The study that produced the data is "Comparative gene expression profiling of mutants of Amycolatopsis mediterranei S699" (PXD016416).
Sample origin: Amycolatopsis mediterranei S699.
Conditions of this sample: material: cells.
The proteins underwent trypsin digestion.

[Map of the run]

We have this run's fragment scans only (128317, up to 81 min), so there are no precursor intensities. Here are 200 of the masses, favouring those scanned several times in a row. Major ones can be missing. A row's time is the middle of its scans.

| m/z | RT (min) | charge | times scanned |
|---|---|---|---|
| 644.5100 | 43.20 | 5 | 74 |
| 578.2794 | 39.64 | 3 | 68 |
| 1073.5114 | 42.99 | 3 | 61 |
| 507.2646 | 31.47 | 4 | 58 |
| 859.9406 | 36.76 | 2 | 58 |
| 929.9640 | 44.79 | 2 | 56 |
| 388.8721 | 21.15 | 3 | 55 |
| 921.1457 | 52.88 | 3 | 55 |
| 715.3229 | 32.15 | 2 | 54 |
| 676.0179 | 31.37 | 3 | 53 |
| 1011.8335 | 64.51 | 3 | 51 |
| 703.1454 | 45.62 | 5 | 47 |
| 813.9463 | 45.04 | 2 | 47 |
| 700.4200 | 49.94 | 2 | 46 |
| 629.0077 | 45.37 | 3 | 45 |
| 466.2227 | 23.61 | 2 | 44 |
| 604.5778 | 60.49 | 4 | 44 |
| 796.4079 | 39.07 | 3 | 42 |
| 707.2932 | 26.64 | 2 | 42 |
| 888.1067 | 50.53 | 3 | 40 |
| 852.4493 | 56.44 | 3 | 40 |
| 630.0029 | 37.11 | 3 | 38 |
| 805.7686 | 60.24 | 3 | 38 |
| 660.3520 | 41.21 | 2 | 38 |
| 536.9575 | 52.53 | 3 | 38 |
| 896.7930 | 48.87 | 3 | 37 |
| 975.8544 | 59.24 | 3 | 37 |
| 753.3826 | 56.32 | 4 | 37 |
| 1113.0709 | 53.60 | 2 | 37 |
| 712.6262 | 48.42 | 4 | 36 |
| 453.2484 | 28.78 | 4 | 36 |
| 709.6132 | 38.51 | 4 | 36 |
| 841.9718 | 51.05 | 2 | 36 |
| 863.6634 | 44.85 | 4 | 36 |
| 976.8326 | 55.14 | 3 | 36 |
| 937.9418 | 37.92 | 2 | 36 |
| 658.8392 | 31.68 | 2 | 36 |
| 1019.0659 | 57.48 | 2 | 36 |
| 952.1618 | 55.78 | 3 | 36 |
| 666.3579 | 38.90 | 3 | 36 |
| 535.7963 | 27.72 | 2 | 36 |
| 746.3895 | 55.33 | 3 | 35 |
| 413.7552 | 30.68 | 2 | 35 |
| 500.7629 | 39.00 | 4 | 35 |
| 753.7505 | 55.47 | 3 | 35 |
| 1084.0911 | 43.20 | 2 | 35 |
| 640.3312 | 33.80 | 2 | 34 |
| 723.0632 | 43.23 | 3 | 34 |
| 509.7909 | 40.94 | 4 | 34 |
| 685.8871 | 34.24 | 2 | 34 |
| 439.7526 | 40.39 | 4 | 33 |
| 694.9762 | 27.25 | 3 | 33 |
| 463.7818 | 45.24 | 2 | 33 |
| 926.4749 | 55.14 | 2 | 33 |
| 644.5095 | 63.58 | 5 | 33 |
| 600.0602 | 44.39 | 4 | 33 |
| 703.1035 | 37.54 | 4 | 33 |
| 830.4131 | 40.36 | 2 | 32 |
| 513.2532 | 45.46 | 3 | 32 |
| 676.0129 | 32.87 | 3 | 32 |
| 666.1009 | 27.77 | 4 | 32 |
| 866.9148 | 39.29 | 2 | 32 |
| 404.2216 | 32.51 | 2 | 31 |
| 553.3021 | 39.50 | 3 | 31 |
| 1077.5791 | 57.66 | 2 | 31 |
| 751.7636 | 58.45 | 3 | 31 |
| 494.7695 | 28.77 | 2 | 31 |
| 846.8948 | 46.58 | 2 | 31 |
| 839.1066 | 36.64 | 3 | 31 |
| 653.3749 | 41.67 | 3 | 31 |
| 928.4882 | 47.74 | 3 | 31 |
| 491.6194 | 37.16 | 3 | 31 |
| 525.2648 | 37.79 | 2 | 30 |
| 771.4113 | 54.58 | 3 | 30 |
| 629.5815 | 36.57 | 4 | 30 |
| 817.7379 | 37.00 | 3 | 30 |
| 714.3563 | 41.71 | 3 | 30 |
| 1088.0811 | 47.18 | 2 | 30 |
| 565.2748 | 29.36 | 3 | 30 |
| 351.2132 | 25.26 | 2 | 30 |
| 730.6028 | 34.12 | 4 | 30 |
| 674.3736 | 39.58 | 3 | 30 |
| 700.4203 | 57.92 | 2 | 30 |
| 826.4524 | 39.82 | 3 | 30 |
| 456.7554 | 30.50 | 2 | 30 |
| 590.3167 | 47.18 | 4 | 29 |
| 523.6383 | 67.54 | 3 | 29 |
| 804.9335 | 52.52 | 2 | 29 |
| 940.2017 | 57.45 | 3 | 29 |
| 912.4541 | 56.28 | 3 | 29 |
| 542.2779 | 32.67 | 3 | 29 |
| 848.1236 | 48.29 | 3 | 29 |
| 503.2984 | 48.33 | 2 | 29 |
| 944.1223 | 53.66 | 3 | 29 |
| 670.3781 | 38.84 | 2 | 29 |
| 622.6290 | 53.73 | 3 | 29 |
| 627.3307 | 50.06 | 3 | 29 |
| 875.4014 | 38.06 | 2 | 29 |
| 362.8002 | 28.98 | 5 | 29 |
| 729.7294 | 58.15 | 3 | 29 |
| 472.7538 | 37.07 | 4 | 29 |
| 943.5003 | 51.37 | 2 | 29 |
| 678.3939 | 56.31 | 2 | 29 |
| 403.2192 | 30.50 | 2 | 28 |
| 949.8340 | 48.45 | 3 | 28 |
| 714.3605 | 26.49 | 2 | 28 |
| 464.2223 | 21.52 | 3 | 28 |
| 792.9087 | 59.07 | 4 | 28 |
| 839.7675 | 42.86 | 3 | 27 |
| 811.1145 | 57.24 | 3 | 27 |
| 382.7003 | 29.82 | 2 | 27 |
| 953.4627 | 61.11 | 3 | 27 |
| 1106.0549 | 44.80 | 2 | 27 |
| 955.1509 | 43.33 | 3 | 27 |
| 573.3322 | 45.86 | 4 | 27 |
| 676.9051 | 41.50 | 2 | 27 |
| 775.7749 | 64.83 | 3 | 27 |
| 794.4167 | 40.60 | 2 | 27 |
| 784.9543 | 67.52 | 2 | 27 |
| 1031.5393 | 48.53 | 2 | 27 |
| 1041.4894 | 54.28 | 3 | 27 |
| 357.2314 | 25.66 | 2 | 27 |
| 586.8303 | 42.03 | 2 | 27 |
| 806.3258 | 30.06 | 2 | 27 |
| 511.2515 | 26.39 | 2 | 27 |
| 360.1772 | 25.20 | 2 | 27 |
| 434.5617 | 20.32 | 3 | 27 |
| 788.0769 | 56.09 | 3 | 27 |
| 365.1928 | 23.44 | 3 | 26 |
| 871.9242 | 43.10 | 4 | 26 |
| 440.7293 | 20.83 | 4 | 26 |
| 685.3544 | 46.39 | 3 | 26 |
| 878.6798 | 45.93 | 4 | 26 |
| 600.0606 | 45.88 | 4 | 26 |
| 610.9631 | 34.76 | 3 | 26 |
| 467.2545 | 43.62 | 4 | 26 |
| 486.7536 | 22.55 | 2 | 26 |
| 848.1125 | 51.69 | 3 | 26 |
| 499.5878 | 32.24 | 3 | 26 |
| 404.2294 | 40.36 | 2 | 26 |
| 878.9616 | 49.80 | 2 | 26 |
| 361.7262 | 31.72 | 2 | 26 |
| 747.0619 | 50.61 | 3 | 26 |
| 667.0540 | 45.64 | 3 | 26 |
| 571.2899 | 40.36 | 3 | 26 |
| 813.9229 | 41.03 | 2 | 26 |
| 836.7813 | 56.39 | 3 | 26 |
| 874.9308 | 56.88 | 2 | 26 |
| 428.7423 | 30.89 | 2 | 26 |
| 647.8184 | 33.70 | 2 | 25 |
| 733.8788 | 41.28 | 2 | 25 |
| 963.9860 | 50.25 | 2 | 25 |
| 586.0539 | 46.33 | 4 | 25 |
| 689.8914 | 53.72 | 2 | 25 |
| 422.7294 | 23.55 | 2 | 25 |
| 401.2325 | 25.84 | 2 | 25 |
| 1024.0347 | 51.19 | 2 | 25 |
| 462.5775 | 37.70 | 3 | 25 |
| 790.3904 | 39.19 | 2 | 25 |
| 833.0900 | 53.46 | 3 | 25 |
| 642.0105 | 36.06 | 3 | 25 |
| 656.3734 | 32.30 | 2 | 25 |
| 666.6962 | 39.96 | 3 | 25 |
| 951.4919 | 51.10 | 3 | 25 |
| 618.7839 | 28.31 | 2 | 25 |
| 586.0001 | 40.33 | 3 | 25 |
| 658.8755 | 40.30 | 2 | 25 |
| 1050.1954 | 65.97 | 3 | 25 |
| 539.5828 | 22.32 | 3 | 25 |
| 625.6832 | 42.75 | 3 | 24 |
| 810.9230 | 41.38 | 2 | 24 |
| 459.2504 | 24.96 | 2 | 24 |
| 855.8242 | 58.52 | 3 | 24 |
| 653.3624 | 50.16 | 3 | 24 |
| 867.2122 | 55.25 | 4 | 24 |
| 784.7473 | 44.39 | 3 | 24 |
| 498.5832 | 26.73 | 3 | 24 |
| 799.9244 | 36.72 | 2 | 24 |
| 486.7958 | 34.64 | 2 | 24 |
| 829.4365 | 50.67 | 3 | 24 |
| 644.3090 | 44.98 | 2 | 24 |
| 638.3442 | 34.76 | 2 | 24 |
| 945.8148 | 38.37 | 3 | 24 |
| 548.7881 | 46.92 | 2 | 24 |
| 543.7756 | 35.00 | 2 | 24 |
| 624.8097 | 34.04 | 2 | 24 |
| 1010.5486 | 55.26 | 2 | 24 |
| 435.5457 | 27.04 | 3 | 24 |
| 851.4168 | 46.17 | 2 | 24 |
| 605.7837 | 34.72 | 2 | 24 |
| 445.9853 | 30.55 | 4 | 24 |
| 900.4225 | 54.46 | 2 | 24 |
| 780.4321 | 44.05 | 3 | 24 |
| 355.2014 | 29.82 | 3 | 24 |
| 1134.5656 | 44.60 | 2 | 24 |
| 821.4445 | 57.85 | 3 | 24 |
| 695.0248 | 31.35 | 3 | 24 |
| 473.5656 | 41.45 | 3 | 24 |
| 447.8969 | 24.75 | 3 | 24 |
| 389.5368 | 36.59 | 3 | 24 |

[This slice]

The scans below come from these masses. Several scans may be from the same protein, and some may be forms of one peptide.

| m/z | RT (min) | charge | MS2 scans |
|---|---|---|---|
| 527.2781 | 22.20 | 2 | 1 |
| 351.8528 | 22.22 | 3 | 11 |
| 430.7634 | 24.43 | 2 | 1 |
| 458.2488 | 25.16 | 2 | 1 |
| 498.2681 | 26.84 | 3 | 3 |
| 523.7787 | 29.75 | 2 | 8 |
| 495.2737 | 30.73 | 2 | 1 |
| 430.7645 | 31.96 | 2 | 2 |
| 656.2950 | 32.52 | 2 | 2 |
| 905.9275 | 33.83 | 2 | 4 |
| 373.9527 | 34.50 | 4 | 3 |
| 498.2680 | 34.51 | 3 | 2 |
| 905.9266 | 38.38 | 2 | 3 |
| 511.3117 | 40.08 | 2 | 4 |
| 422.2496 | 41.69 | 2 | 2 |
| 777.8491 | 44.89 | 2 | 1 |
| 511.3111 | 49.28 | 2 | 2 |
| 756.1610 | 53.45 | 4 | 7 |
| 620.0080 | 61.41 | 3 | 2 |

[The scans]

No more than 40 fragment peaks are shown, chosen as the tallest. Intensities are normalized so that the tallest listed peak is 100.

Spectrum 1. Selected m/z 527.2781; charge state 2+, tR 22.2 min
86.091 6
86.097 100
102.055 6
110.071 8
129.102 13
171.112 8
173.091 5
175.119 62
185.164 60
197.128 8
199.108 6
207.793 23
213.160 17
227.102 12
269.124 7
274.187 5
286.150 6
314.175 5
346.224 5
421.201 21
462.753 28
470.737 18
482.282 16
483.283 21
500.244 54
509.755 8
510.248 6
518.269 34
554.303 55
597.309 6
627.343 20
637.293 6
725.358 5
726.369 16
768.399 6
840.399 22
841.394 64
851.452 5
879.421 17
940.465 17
Peak assignments:
175.119	y1
554.303	y4
768.399	y6
462.753	y7++
286.150	b2
500.244	b4
879.421	b7
269.124	b2-NH3
102.055	a1
518.269	p-H2O++
86.097	imm L/I
110.071	imm H
ID: ERVDHLER
Certainty: 98%
Protein: Coenzyme F420-dependent N5,N10-methenyltetrahydromethanopterin reductase (RAM_47445, A0A9R0UFI4)

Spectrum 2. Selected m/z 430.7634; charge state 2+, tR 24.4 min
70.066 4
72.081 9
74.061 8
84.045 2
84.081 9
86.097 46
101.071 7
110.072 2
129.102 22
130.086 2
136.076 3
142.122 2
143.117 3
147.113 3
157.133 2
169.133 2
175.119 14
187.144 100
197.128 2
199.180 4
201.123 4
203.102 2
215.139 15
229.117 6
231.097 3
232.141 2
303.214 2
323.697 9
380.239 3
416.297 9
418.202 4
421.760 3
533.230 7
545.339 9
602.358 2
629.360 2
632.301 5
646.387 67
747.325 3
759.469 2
Peak assignments:
175.119	y1
303.214	y2
416.297	y3
545.339	y4
646.387	y5
323.697	y5++
759.469	y6
380.239	y6++
215.139	b2
629.360	y5-NH3
197.128	b2-H2O
74.061	a1
187.144	a2
421.760	p-H2O++
203.102	int TE-CO
231.097	int TE
84.045	imm E-H2O
84.081	imm K-NH3
86.097	imm L/I
ID: TITELKR
Certainty: 99%
Protein: Coenzyme F420-dependent N5,N10-methenyltetrahydromethanopterin reductase (RAM_47445, A0A9R0UFI4)

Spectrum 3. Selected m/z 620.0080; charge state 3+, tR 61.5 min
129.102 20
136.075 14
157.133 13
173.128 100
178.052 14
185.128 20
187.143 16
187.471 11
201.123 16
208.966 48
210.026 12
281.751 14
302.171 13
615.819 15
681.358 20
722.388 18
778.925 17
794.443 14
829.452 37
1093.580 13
Peak assignments:
681.358	y7
794.443	y8
1093.580	y11
615.819	y12++
722.388	y15++
778.925	y16++
829.452	y17++
201.123	b2
302.171	b3
129.102	y1-H2O
173.128	a2
157.133	int LA-CO
185.128	int LA
ID: SLTLAAAHADIIGFTGTAK
Certainty: 90%
Protein: Coenzyme F420-dependent N5,N10-methenyltetrahydromethanopterin reductase (RAM_47445, A0A9R0UFI4)

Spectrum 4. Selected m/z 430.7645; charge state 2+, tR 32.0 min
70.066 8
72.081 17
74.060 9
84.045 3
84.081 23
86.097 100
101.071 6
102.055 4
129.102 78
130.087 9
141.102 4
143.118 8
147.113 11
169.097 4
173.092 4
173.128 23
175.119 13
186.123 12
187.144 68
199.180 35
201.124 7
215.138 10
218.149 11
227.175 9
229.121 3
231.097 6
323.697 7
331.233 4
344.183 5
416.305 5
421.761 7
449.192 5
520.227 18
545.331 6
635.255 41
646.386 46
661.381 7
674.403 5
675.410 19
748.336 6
Same precursor as scan 2, but 8 min later. The peaks in common include that scan's b2, y1, y5 and y5++.
Peak assignments:
175.119	y1
646.386	y5
323.697	y5++
215.138	b2
74.060	a1
187.144	a2
421.761	p-H2O++
231.097	int TE
344.183	int ITE
84.045	imm E-H2O
84.081	imm K-NH3
86.097	imm L/I
102.055	imm E
ID: TITELKR
Certainty: 95%
Protein: Coenzyme F420-dependent N5,N10-methenyltetrahydromethanopterin reductase (RAM_47445, A0A9R0UFI4)
Looks chimeric with: LLDAGC(cam)GR (2+, m/z 431.22): b2 227.175, y4 449.192, y5 520.227, y6 635.255, y7 748.336

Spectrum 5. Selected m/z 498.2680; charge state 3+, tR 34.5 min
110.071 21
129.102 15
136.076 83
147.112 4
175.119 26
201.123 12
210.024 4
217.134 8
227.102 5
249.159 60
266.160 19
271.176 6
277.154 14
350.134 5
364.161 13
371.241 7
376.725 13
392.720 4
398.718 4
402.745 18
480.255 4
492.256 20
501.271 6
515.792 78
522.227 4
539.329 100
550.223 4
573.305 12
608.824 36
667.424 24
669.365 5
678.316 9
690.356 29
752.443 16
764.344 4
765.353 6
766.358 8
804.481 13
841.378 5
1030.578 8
Peak assignments:
175.119	y1
371.241	y3
539.329	y5
667.424	y6
804.481	y7
402.745	y7++
1030.578	y9
515.792	y9++
573.305	y10++
608.824	y11++
690.356	y12++
277.154	b2
249.159	a2
227.102	int PE
266.160	int HK
350.134	int YAD
364.161	int PEH
492.256	int PEHK
110.071	imm H
136.076	imm Y
ID: LYADPEHKPAPVR
Certainty: 99%
Protein: Coenzyme F420-dependent N5,N10-methenyltetrahydromethanopterin reductase (RAM_47445, A0A9R0UFI4)

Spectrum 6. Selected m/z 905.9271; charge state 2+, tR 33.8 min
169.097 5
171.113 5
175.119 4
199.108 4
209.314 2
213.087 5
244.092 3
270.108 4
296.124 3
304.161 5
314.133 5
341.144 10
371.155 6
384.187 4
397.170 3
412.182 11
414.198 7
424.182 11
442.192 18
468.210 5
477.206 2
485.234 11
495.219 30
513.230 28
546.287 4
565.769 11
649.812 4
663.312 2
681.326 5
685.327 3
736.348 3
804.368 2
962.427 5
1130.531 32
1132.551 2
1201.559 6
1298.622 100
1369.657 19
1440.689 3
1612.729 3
Peak assignments:
175.119	y1
304.161	y2
546.287	y4
804.368	y6
962.427	y8
1130.531	y10
565.769	y10++
1201.559	y11
1298.622	y12
649.812	y12++
1369.657	y13
685.327	y13++
1440.689	y14
1612.729	y16
199.108	b2
314.133	b3
371.155	b4
442.192	b5
513.230	b6
681.326	b8
296.124	b3-H2O
424.182	b5-H2O
495.219	b6-H2O
663.312	b8-H2O
171.113	a2
414.198	a5
485.234	a6
169.097	int AP
213.087	int PD
244.092	int DGA
270.108	int PDG
341.144	int PDGA
412.182	int PDGAA
ID: TPDGAAPAPASAEEIEER
Certainty: 99%
Protein: Coenzyme F420-dependent N5,N10-methenyltetrahydromethanopterin reductase (RAM_47445, A0A9R0UFI4)

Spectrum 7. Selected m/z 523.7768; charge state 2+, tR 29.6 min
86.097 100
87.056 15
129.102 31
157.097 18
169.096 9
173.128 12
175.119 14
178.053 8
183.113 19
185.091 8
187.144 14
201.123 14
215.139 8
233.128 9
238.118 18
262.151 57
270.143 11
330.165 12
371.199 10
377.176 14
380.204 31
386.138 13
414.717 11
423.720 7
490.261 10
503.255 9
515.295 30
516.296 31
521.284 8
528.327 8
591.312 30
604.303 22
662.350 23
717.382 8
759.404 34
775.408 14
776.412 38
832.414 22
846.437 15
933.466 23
Peak assignments:
175.119	y1
503.255	y5
604.303	y6
717.382	y7
832.414	y8
933.466	y9
215.139	b2
330.165	b3
187.144	a2
86.097	imm L/I
ID: ITDITAEAGR
Certainty: 99%
Protein: TetR family transcriptional regulator (RAM_05230, A0A9R0U6G0)

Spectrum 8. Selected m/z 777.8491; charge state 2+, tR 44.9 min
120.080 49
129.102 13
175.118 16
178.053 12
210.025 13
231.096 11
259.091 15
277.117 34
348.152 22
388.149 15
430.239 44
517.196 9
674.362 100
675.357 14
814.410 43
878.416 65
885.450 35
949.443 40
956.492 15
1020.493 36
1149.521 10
Peak assignments:
175.118	y1
430.239	y4
674.362	y6
878.416	y8
949.443	y9
1020.493	y10
1149.521	y11
259.091	b2
885.450	y9-CH4SO
956.492	y10-CH4SO
388.149	b3-H2O
517.196	b4-H2O
231.096	a2
277.117	int EF
348.152	int FEA
120.080	imm F
ID: EEFEAAGM(ox)PFPSAR
Certainty: 99%
Protein: Coenzyme F420-dependent N5,N10-methenyltetrahydromethanopterin reductase (RAM_47445, A0A9R0UFI4)

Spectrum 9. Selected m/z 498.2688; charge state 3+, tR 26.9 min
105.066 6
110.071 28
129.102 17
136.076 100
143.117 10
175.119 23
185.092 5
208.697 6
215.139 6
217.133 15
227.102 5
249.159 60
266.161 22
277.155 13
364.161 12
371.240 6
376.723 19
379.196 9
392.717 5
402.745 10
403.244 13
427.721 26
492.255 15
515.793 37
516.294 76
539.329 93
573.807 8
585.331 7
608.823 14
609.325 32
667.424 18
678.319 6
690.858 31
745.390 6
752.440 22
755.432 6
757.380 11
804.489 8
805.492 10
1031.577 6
Same precursor as scan 5, but 8 min earlier. The peaks in common include scan 5's y1, y3, y5, y6, y7, y7++, y9++ and y11++.
Peak assignments:
175.119	y1
371.240	y3
539.329	y5
667.424	y6
804.489	y7
402.745	y7++
515.793	y9++
608.823	y11++
277.155	b2
249.159	a2
227.102	int PE
266.161	int HK
364.161	int PEH
492.255	int PEHK
110.071	imm H
136.076	imm Y
ID: LYADPEHKPAPVR
Certainty: 99%
Protein: Coenzyme F420-dependent N5,N10-methenyltetrahydromethanopterin reductase (RAM_47445, A0A9R0UFI4)

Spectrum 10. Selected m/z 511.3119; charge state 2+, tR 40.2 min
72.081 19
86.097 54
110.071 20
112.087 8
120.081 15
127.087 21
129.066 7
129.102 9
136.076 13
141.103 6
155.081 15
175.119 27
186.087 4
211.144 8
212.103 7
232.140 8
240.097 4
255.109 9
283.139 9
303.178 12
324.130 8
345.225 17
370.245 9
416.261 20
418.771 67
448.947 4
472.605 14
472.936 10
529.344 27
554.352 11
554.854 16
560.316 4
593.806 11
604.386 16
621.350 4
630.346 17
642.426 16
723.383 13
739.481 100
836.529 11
Peak assignments:
175.119	y1
232.140	y2
303.178	y3
416.261	y4
529.344	y5
642.426	y6
739.481	y7
370.245	y7++
836.529	y8
418.771	y8++
129.066	b2
186.087	b3
283.139	b4
127.087	int GP-CO
155.081	int GP
211.144	int PL
212.103	int GGP
86.097	imm L/I
112.087	imm R-NH3
ID: AGGPPLLLAGR
Certainty: 99%
Protein: Coenzyme F420-dependent N5,N10-methenyltetrahydromethanopterin reductase (RAM_47445, A0A9R0UFI4)

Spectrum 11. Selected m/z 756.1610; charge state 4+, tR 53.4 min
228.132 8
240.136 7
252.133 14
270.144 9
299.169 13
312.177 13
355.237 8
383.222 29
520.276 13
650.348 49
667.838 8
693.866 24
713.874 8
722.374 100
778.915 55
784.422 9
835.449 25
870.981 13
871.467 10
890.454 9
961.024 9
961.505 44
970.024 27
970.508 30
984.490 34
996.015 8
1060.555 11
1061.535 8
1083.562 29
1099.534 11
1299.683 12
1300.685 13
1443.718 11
Peak assignments:
312.177	y2
383.222	y3
520.276	y4
890.454	y7
961.505	y8
1060.555	y9
1299.683	y12
650.348	y12++
693.866	y13++
1443.718	y14
722.374	y14++
778.915	y15++
835.449	y16++
870.981	y17++
970.024	y19++
784.422	b8
984.490	b10
1083.562	b11
713.874	y14-NH3++
961.024	y19-H2O++
240.136	int PAA
252.133	int PTA-H2O
270.144	int PTA
1300.685	y12 13C
ID: GVLSADQLAEVPTALIGSPAAVAEQLHAHR
Certainty: 99%
Protein: Coenzyme F420-dependent N5,N10-methenyltetrahydromethanopterin reductase (RAM_47445, A0A9R0UFI4)

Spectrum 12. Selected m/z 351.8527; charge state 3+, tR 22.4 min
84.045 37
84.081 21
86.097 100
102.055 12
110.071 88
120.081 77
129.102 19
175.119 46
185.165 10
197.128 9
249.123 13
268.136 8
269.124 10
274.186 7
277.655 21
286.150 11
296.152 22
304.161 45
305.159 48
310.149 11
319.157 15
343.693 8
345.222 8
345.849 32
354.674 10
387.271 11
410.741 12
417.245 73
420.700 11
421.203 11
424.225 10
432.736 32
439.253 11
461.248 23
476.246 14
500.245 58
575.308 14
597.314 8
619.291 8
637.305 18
The same neutral mass as scan 1, in a different charge state and at about the same time. The peaks in common include that scan's b2, b4 and y1.
Peak assignments:
175.119	y1
304.161	y2
417.245	y3
277.655	y4++
286.150	b2
500.245	b4
637.305	b5
319.157	b5++
269.124	b2-NH3
619.291	b5-H2O
310.149	b5-H2O++
102.055	a1
345.849	p-H2O+++
84.045	imm E-H2O
86.097	imm L/I
110.071	imm H
ID: ERVDHLER
Certainty: 99%
Protein: Coenzyme F420-dependent N5,N10-methenyltetrahydromethanopterin reductase (RAM_47445, A0A9R0UFI4)

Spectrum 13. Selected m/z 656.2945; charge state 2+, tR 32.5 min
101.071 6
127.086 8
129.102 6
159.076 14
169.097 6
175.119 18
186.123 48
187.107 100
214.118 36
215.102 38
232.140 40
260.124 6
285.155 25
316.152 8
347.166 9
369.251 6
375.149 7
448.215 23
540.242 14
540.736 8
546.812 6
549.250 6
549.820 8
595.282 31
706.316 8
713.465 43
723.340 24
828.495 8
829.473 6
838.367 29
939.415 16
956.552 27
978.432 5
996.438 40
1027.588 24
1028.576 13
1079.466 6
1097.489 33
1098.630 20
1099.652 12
Peak assignments:
175.119	y1
232.140	y2
347.166	y3
448.215	y4
595.282	y5
723.340	y6
838.367	y7
939.415	y8
996.438	y9
1097.489	y10
549.250	y10++
215.102	b2
316.152	b3
706.316	y6-NH3
978.432	y9-H2O
1079.466	y10-H2O
540.242	y10-H2O++
540.736	y10-NH3++
187.107	a2
159.076	int TG
260.124	int TGT
375.149	int TGTD
101.071	imm Q
ID: DVTGTDQFTDGR
Certainty: 99%
Protein: Coenzyme F420-dependent N5,N10-methenyltetrahydromethanopterin reductase (RAM_47445, A0A9R0UFI4)
Looks chimeric with: NVAAGADPISLKR (2+, m/z 656.37): b2 214.118, b3 285.155, y6 713.465, y7 828.495, y9 956.552, y10 1027.588, y11 1098.630

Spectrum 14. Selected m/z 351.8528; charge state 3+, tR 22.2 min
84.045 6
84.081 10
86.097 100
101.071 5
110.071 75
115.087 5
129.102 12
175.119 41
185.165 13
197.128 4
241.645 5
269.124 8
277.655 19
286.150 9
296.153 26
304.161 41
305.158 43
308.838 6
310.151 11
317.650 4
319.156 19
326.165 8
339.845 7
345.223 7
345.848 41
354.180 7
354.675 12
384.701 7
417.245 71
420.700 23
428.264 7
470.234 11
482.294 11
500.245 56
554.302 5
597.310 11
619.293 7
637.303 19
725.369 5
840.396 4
The same precursor as scan 12 and at about the same time. Shared peaks include scan 12's b2, b4, b5, b5++, y1, y2, y3 and y4++.
Peak assignments:
175.119	y1
304.161	y2
417.245	y3
554.302	y4
277.655	y4++
384.701	y6++
308.838	y7+++
286.150	b2
500.245	b4
637.303	b5
319.156	b5++
326.165	y5-H2O++
269.124	b2-NH3
619.293	b5-H2O
310.151	b5-H2O++
345.848	p-H2O+++
84.045	imm E-H2O
86.097	imm L/I
110.071	imm H
ID: ERVDHLER
Certainty: 99%
Protein: Coenzyme F420-dependent N5,N10-methenyltetrahydromethanopterin reductase (RAM_47445, A0A9R0UFI4)

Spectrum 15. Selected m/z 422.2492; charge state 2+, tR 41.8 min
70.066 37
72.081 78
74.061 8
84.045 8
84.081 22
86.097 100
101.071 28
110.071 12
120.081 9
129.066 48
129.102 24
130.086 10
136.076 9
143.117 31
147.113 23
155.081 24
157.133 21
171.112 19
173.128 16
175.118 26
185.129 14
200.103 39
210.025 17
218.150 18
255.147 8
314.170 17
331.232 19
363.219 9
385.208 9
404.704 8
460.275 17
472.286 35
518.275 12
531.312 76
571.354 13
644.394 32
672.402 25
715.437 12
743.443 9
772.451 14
Peak assignments:
147.113	y1
218.150	y2
331.232	y3
460.275	y4
531.312	y5
644.394	y6
715.437	y7
772.451	y8
129.066	b2
200.103	b3
129.102	y1-H2O
130.086	y1-NH3
101.071	a2
157.133	int AL-CO
185.129	int AL
314.170	int LAE
385.208	int ALAE
84.045	imm E-H2O
84.081	imm K-NH3
86.097	imm L/I
ID: AGALAELAK
Certainty: 98%
Protein: Coenzyme F420-dependent N5,N10-methenyltetrahydromethanopterin reductase (RAM_47445, A0A9R0UFI4)

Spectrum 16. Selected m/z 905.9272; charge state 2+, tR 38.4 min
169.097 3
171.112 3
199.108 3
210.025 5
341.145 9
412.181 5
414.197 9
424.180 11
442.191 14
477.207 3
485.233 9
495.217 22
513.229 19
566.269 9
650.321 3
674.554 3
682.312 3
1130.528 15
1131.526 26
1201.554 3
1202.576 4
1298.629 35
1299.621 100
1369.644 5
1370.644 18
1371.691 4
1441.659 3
Same precursor as scan 6, but 5 min later. Shared peaks include that scan's b2, b5, b6, y10, y11, y12 and y13.
Peak assignments:
1130.528	y10
1201.554	y11
1298.629	y12
1369.644	y13
199.108	b2
442.191	b5
513.229	b6
424.180	b5-H2O
495.217	b6-H2O
171.112	a2
414.197	a5
485.233	a6
341.145	int PDGA
412.181	int PDGAA
ID: TPDGAAPAPASAEEIEER
Certainty: 90%
Protein: Coenzyme F420-dependent N5,N10-methenyltetrahydromethanopterin reductase (RAM_47445, A0A9R0UFI4)

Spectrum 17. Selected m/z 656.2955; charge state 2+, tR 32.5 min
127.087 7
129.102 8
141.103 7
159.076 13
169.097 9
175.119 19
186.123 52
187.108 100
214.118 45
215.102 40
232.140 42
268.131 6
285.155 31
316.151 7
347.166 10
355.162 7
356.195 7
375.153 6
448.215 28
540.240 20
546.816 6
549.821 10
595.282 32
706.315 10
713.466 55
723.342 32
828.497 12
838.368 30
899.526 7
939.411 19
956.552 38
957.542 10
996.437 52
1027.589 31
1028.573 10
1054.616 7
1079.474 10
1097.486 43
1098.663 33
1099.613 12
Same precursor as scan 13 and at about the same time. Recurring here: that scan's y3, y4, y5, y6, y7, y8, y9 and y10.
Peak assignments:
175.119	y1
232.140	y2
347.166	y3
448.215	y4
595.282	y5
723.342	y6
838.368	y7
939.411	y8
996.437	y9
1097.486	y10
215.102	b2
316.151	b3
706.315	y6-NH3
1079.474	y10-H2O
540.240	y10-H2O++
355.162	b4-H2O
187.108	a2
159.076	int TG
375.153	int TGTD
ID: DVTGTDQFTDGR
Certainty: 99%
Protein: Coenzyme F420-dependent N5,N10-methenyltetrahydromethanopterin reductase (RAM_47445, A0A9R0UFI4)
Looks chimeric with: NVAAGADPISLKR (2+, m/z 656.37): b2 214.118, b3 285.155, b4 356.195, y6 713.466, y7 828.497, y8 899.526, y9 956.552, y10 1027.589

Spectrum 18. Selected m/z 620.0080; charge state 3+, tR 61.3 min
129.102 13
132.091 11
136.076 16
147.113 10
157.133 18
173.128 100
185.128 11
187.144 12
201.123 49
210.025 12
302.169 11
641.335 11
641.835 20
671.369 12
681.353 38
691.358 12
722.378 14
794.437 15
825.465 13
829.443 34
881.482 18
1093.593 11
The same precursor as scan 3 and at about the same time. The peaks in common include that scan's b2, b3, y7, y8, y11, y15++ and y17++.
Peak assignments:
147.113	y1
681.353	y7
794.437	y8
1093.593	y11
722.378	y15++
829.443	y17++
201.123	b2
302.169	b3
129.102	y1-H2O
173.128	a2
157.133	int LA-CO
185.128	int LA
ID: SLTLAAAHADIIGFTGTAK
Certainty: 90%
Protein: Coenzyme F420-dependent N5,N10-methenyltetrahydromethanopterin reductase (RAM_47445, A0A9R0UFI4)

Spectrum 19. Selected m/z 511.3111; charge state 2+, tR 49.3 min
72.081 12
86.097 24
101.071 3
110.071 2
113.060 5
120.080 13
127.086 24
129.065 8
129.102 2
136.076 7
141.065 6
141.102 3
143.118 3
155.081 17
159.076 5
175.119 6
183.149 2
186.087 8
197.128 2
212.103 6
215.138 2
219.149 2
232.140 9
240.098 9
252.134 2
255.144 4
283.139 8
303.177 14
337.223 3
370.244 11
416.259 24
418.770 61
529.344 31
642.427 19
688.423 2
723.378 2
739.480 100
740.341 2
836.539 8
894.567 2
The same precursor as scan 10, but 9 min later. The peaks in common include scan 10's y3, y4, y5, y6, y7, y7++, y8 and y8++.
Peak assignments:
175.119	y1
232.140	y2
303.177	y3
416.259	y4
529.344	y5
642.427	y6
739.480	y7
370.244	y7++
836.539	y8
418.770	y8++
129.065	b2
186.087	b3
283.139	b4
101.071	a2
255.144	a4
127.086	int GP-CO
155.081	int GP
212.103	int GGP
252.134	int GPP
86.097	imm L/I
ID: AGGPPLLLAGR
Certainty: 99%
Protein: Coenzyme F420-dependent N5,N10-methenyltetrahydromethanopterin reductase (RAM_47445, A0A9R0UFI4)

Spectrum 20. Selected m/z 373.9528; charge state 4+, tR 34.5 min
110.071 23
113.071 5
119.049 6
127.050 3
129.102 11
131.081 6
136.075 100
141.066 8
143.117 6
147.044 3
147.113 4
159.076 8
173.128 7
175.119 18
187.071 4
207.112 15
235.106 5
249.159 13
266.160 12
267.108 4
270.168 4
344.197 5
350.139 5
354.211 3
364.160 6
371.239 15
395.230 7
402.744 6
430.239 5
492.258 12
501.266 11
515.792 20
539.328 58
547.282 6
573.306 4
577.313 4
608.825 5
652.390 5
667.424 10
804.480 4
The same neutral mass as scan 5, in a different charge state and at about the same time. The peaks in common include that scan's y3, y5, y6, y7, y7++, y9++, y10++ and y11++.
Peak assignments:
175.119	y1
371.239	y3
539.328	y5
270.168	y5++
667.424	y6
804.480	y7
402.744	y7++
515.792	y9++
344.197	y9+++
573.306	y10++
608.825	y11++
354.211	y3-NH3
249.159	a2
159.076	int AD-CO
187.071	int AD
207.112	int YA-CO
235.106	int YA
266.160	int HK
267.108	int EH
364.160	int PEH
492.258	int PEHK
110.071	imm H
136.075	imm Y
ID: LYADPEHKPAPVR
Certainty: 99%
Protein: Coenzyme F420-dependent N5,N10-methenyltetrahydromethanopterin reductase (RAM_47445, A0A9R0UFI4)

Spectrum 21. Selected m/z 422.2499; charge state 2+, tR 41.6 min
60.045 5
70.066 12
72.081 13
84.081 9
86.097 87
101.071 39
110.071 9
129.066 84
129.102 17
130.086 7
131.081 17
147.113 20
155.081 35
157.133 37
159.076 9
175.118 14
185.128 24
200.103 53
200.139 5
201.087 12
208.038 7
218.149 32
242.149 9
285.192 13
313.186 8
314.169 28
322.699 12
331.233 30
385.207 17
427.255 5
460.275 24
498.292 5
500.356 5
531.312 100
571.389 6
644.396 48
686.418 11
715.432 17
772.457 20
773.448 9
Same precursor as scan 15 and at about the same time. Recurring here: that scan's y1, y2, y3, y4, y5, y6, y7 and y8.
Peak assignments:
147.113	y1
218.149	y2
331.233	y3
460.275	y4
531.312	y5
644.396	y6
322.699	y6++
715.432	y7
772.457	y8
129.066	b2
200.103	b3
313.186	b4
129.102	y1-H2O
130.086	y1-NH3
200.139	y2-H2O
101.071	a2
285.192	a4
157.133	int AL-CO
185.128	int AL
201.087	int AE
242.149	int GAL
314.169	int LAE
385.207	int ALAE
427.255	int LAEL
84.081	imm K-NH3
86.097	imm L/I
ID: AGALAELAK
Certainty: 99%
Protein: Coenzyme F420-dependent N5,N10-methenyltetrahydromethanopterin reductase (RAM_47445, A0A9R0UFI4)

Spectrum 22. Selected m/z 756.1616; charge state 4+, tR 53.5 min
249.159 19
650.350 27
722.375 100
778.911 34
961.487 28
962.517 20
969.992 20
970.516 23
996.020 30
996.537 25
Same precursor as scan 11 and at about the same time. Recurring here: that scan's y8, y12++, y14++ and y15++.
Peak assignments:
961.487	y8
650.350	y12++
722.375	y14++
778.911	y15++
ID: GVLSADQLAEVPTALIGSPAAVAEQLHAHR
Certainty: 60%
Close rivals: other (prob. 40%)
Protein: Coenzyme F420-dependent N5,N10-methenyltetrahydromethanopterin reductase (RAM_47445, A0A9R0UFI4), if the peptide is right

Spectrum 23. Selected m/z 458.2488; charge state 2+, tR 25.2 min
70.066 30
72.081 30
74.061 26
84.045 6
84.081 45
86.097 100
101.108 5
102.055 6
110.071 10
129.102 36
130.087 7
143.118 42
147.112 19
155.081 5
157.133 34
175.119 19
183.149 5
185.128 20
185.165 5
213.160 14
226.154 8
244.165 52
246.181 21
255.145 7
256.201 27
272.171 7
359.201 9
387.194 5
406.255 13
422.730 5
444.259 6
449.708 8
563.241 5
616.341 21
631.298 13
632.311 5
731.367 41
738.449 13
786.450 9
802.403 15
Peak assignments:
175.119	y1
272.171	y2
359.201	y3
616.341	y6
731.367	y7
802.403	y8
185.128	b2
255.145	y2-NH3
157.133	a2
70.066	imm P
72.081	imm V
74.061	imm T
86.097	imm L/I
ID: LADGTVSPR
Certainty: 95%
Protein: tRNA (adenine(58)-N(1))-methyltransferase TrmI (RAM_24985, A0A9R0NZH9)

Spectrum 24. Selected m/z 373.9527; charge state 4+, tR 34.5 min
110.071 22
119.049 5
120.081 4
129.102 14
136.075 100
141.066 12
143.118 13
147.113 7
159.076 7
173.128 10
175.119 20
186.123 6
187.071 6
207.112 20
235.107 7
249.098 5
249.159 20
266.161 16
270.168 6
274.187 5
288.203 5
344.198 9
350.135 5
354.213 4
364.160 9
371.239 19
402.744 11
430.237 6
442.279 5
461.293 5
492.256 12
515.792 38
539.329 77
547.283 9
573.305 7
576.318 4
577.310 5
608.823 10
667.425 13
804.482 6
Same precursor as scan 20 and at about the same time. The peaks in common include scan 20's y5++, y6, y7, y7++, y9++, y9+++, y10++ and y11++.
Peak assignments:
175.119	y1
274.187	y2
371.239	y3
186.123	y3++
442.279	y4
539.329	y5
270.168	y5++
667.425	y6
804.482	y7
402.744	y7++
515.792	y9++
344.198	y9+++
573.305	y10++
608.823	y11++
354.213	y3-NH3
249.159	a2
159.076	int AD-CO
187.071	int AD
207.112	int YA-CO
235.107	int YA
266.161	int HK
350.135	int YAD
364.160	int PEH
492.256	int PEHK
110.071	imm H
136.075	imm Y
ID: LYADPEHKPAPVR
Certainty: 99%
Protein: Coenzyme F420-dependent N5,N10-methenyltetrahydromethanopterin reductase (RAM_47445, A0A9R0UFI4)

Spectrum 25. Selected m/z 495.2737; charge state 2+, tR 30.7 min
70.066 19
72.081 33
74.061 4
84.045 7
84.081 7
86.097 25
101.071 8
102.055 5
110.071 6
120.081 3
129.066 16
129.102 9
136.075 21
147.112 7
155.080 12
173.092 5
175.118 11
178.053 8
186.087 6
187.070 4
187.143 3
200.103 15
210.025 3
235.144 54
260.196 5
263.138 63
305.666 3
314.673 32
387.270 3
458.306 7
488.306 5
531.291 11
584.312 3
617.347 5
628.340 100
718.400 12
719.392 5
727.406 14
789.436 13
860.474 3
Peak assignments:
147.112	y1
260.196	y2
488.306	y4
617.347	y5
718.400	y6
789.436	y7
860.474	y8
129.066	b2
200.103	b3
129.102	y1-H2O
101.071	a2
72.081	imm V
74.061	imm T
84.045	imm E-H2O
84.081	imm K-NH3
86.097	imm L/I
102.055	imm E
ID: AGAATEVELK via the M+1 peak
Certainty: 90%
Close rivals: VYVPGTTPR (prob. 10%)
Protein: Chaperonin GroEL (groEL, A0A9R0UDX7)

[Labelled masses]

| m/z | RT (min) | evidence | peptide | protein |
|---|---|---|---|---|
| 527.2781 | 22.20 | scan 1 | ERVDHLER | Coenzyme F420-dependent N5,N10-methenyltetrahydromethanopterin reductase (A0A9R0UFI4) |
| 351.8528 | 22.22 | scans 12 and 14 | ERVDHLER | Coenzyme F420-dependent N5,N10-methenyltetrahydromethanopterin reductase (A0A9R0UFI4) |
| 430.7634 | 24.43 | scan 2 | TITELKR | Coenzyme F420-dependent N5,N10-methenyltetrahydromethanopterin reductase (A0A9R0UFI4) |
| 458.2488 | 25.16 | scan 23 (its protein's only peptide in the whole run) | LADGTVSPR | tRNA (adenine(58)-N(1))-methyltransferase TrmI (A0A9R0NZH9) (rests on one peptide) |
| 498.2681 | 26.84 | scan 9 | LYADPEHKPAPVR | Coenzyme F420-dependent N5,N10-methenyltetrahydromethanopterin reductase (A0A9R0UFI4) |
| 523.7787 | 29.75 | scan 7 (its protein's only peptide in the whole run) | ITDITAEAGR | TetR family transcriptional regulator (A0A9R0U6G0) (rests on one peptide) |
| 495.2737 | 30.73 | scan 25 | AGAATEVELK via the M+1 peak | groEL |
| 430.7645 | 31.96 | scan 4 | TITELKR | Coenzyme F420-dependent N5,N10-methenyltetrahydromethanopterin reductase (A0A9R0UFI4) |
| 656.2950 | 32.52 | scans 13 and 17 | DVTGTDQFTDGR | Coenzyme F420-dependent N5,N10-methenyltetrahydromethanopterin reductase (A0A9R0UFI4) |
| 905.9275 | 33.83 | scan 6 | TPDGAAPAPASAEEIEER | Coenzyme F420-dependent N5,N10-methenyltetrahydromethanopterin reductase (A0A9R0UFI4) |
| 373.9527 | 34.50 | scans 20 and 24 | LYADPEHKPAPVR | Coenzyme F420-dependent N5,N10-methenyltetrahydromethanopterin reductase (A0A9R0UFI4) |
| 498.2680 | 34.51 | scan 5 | LYADPEHKPAPVR | Coenzyme F420-dependent N5,N10-methenyltetrahydromethanopterin reductase (A0A9R0UFI4) |
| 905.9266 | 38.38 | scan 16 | TPDGAAPAPASAEEIEER | Coenzyme F420-dependent N5,N10-methenyltetrahydromethanopterin reductase (A0A9R0UFI4) |
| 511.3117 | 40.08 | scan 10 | AGGPPLLLAGR | Coenzyme F420-dependent N5,N10-methenyltetrahydromethanopterin reductase (A0A9R0UFI4) |
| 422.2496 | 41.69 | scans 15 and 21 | AGALAELAK | Coenzyme F420-dependent N5,N10-methenyltetrahydromethanopterin reductase (A0A9R0UFI4) |
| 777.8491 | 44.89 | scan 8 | EEFEAAGM(ox)PFPSAR | Coenzyme F420-dependent N5,N10-methenyltetrahydromethanopterin reductase (A0A9R0UFI4) |
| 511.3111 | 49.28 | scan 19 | AGGPPLLLAGR | Coenzyme F420-dependent N5,N10-methenyltetrahydromethanopterin reductase (A0A9R0UFI4) |
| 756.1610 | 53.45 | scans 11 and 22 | GVLSADQLAEVPTALIGSPAAVAEQLHAHR | Coenzyme F420-dependent N5,N10-methenyltetrahydromethanopterin reductase (A0A9R0UFI4) |
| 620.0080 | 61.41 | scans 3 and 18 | SLTLAAAHADIIGFTGTAK | Coenzyme F420-dependent N5,N10-methenyltetrahydromethanopterin reductase (A0A9R0UFI4) |

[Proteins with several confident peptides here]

- Scans 1, 2, 3, 4, 5, 6, 8, 9, 10, 11, 12, 13, 14, 15, 16, 17, 18, 19, 20, 21 and 24: 10 peptides of Coenzyme F420-dependent N5,N10-methenyltetrahydromethanopterin reductase (RAM_47445, A0A9R0UFI4). These scans cover residues 70-81, 93-145, 149-185, 214-222 and 226-255 of its 281 residues. Scan 22 may belong here too.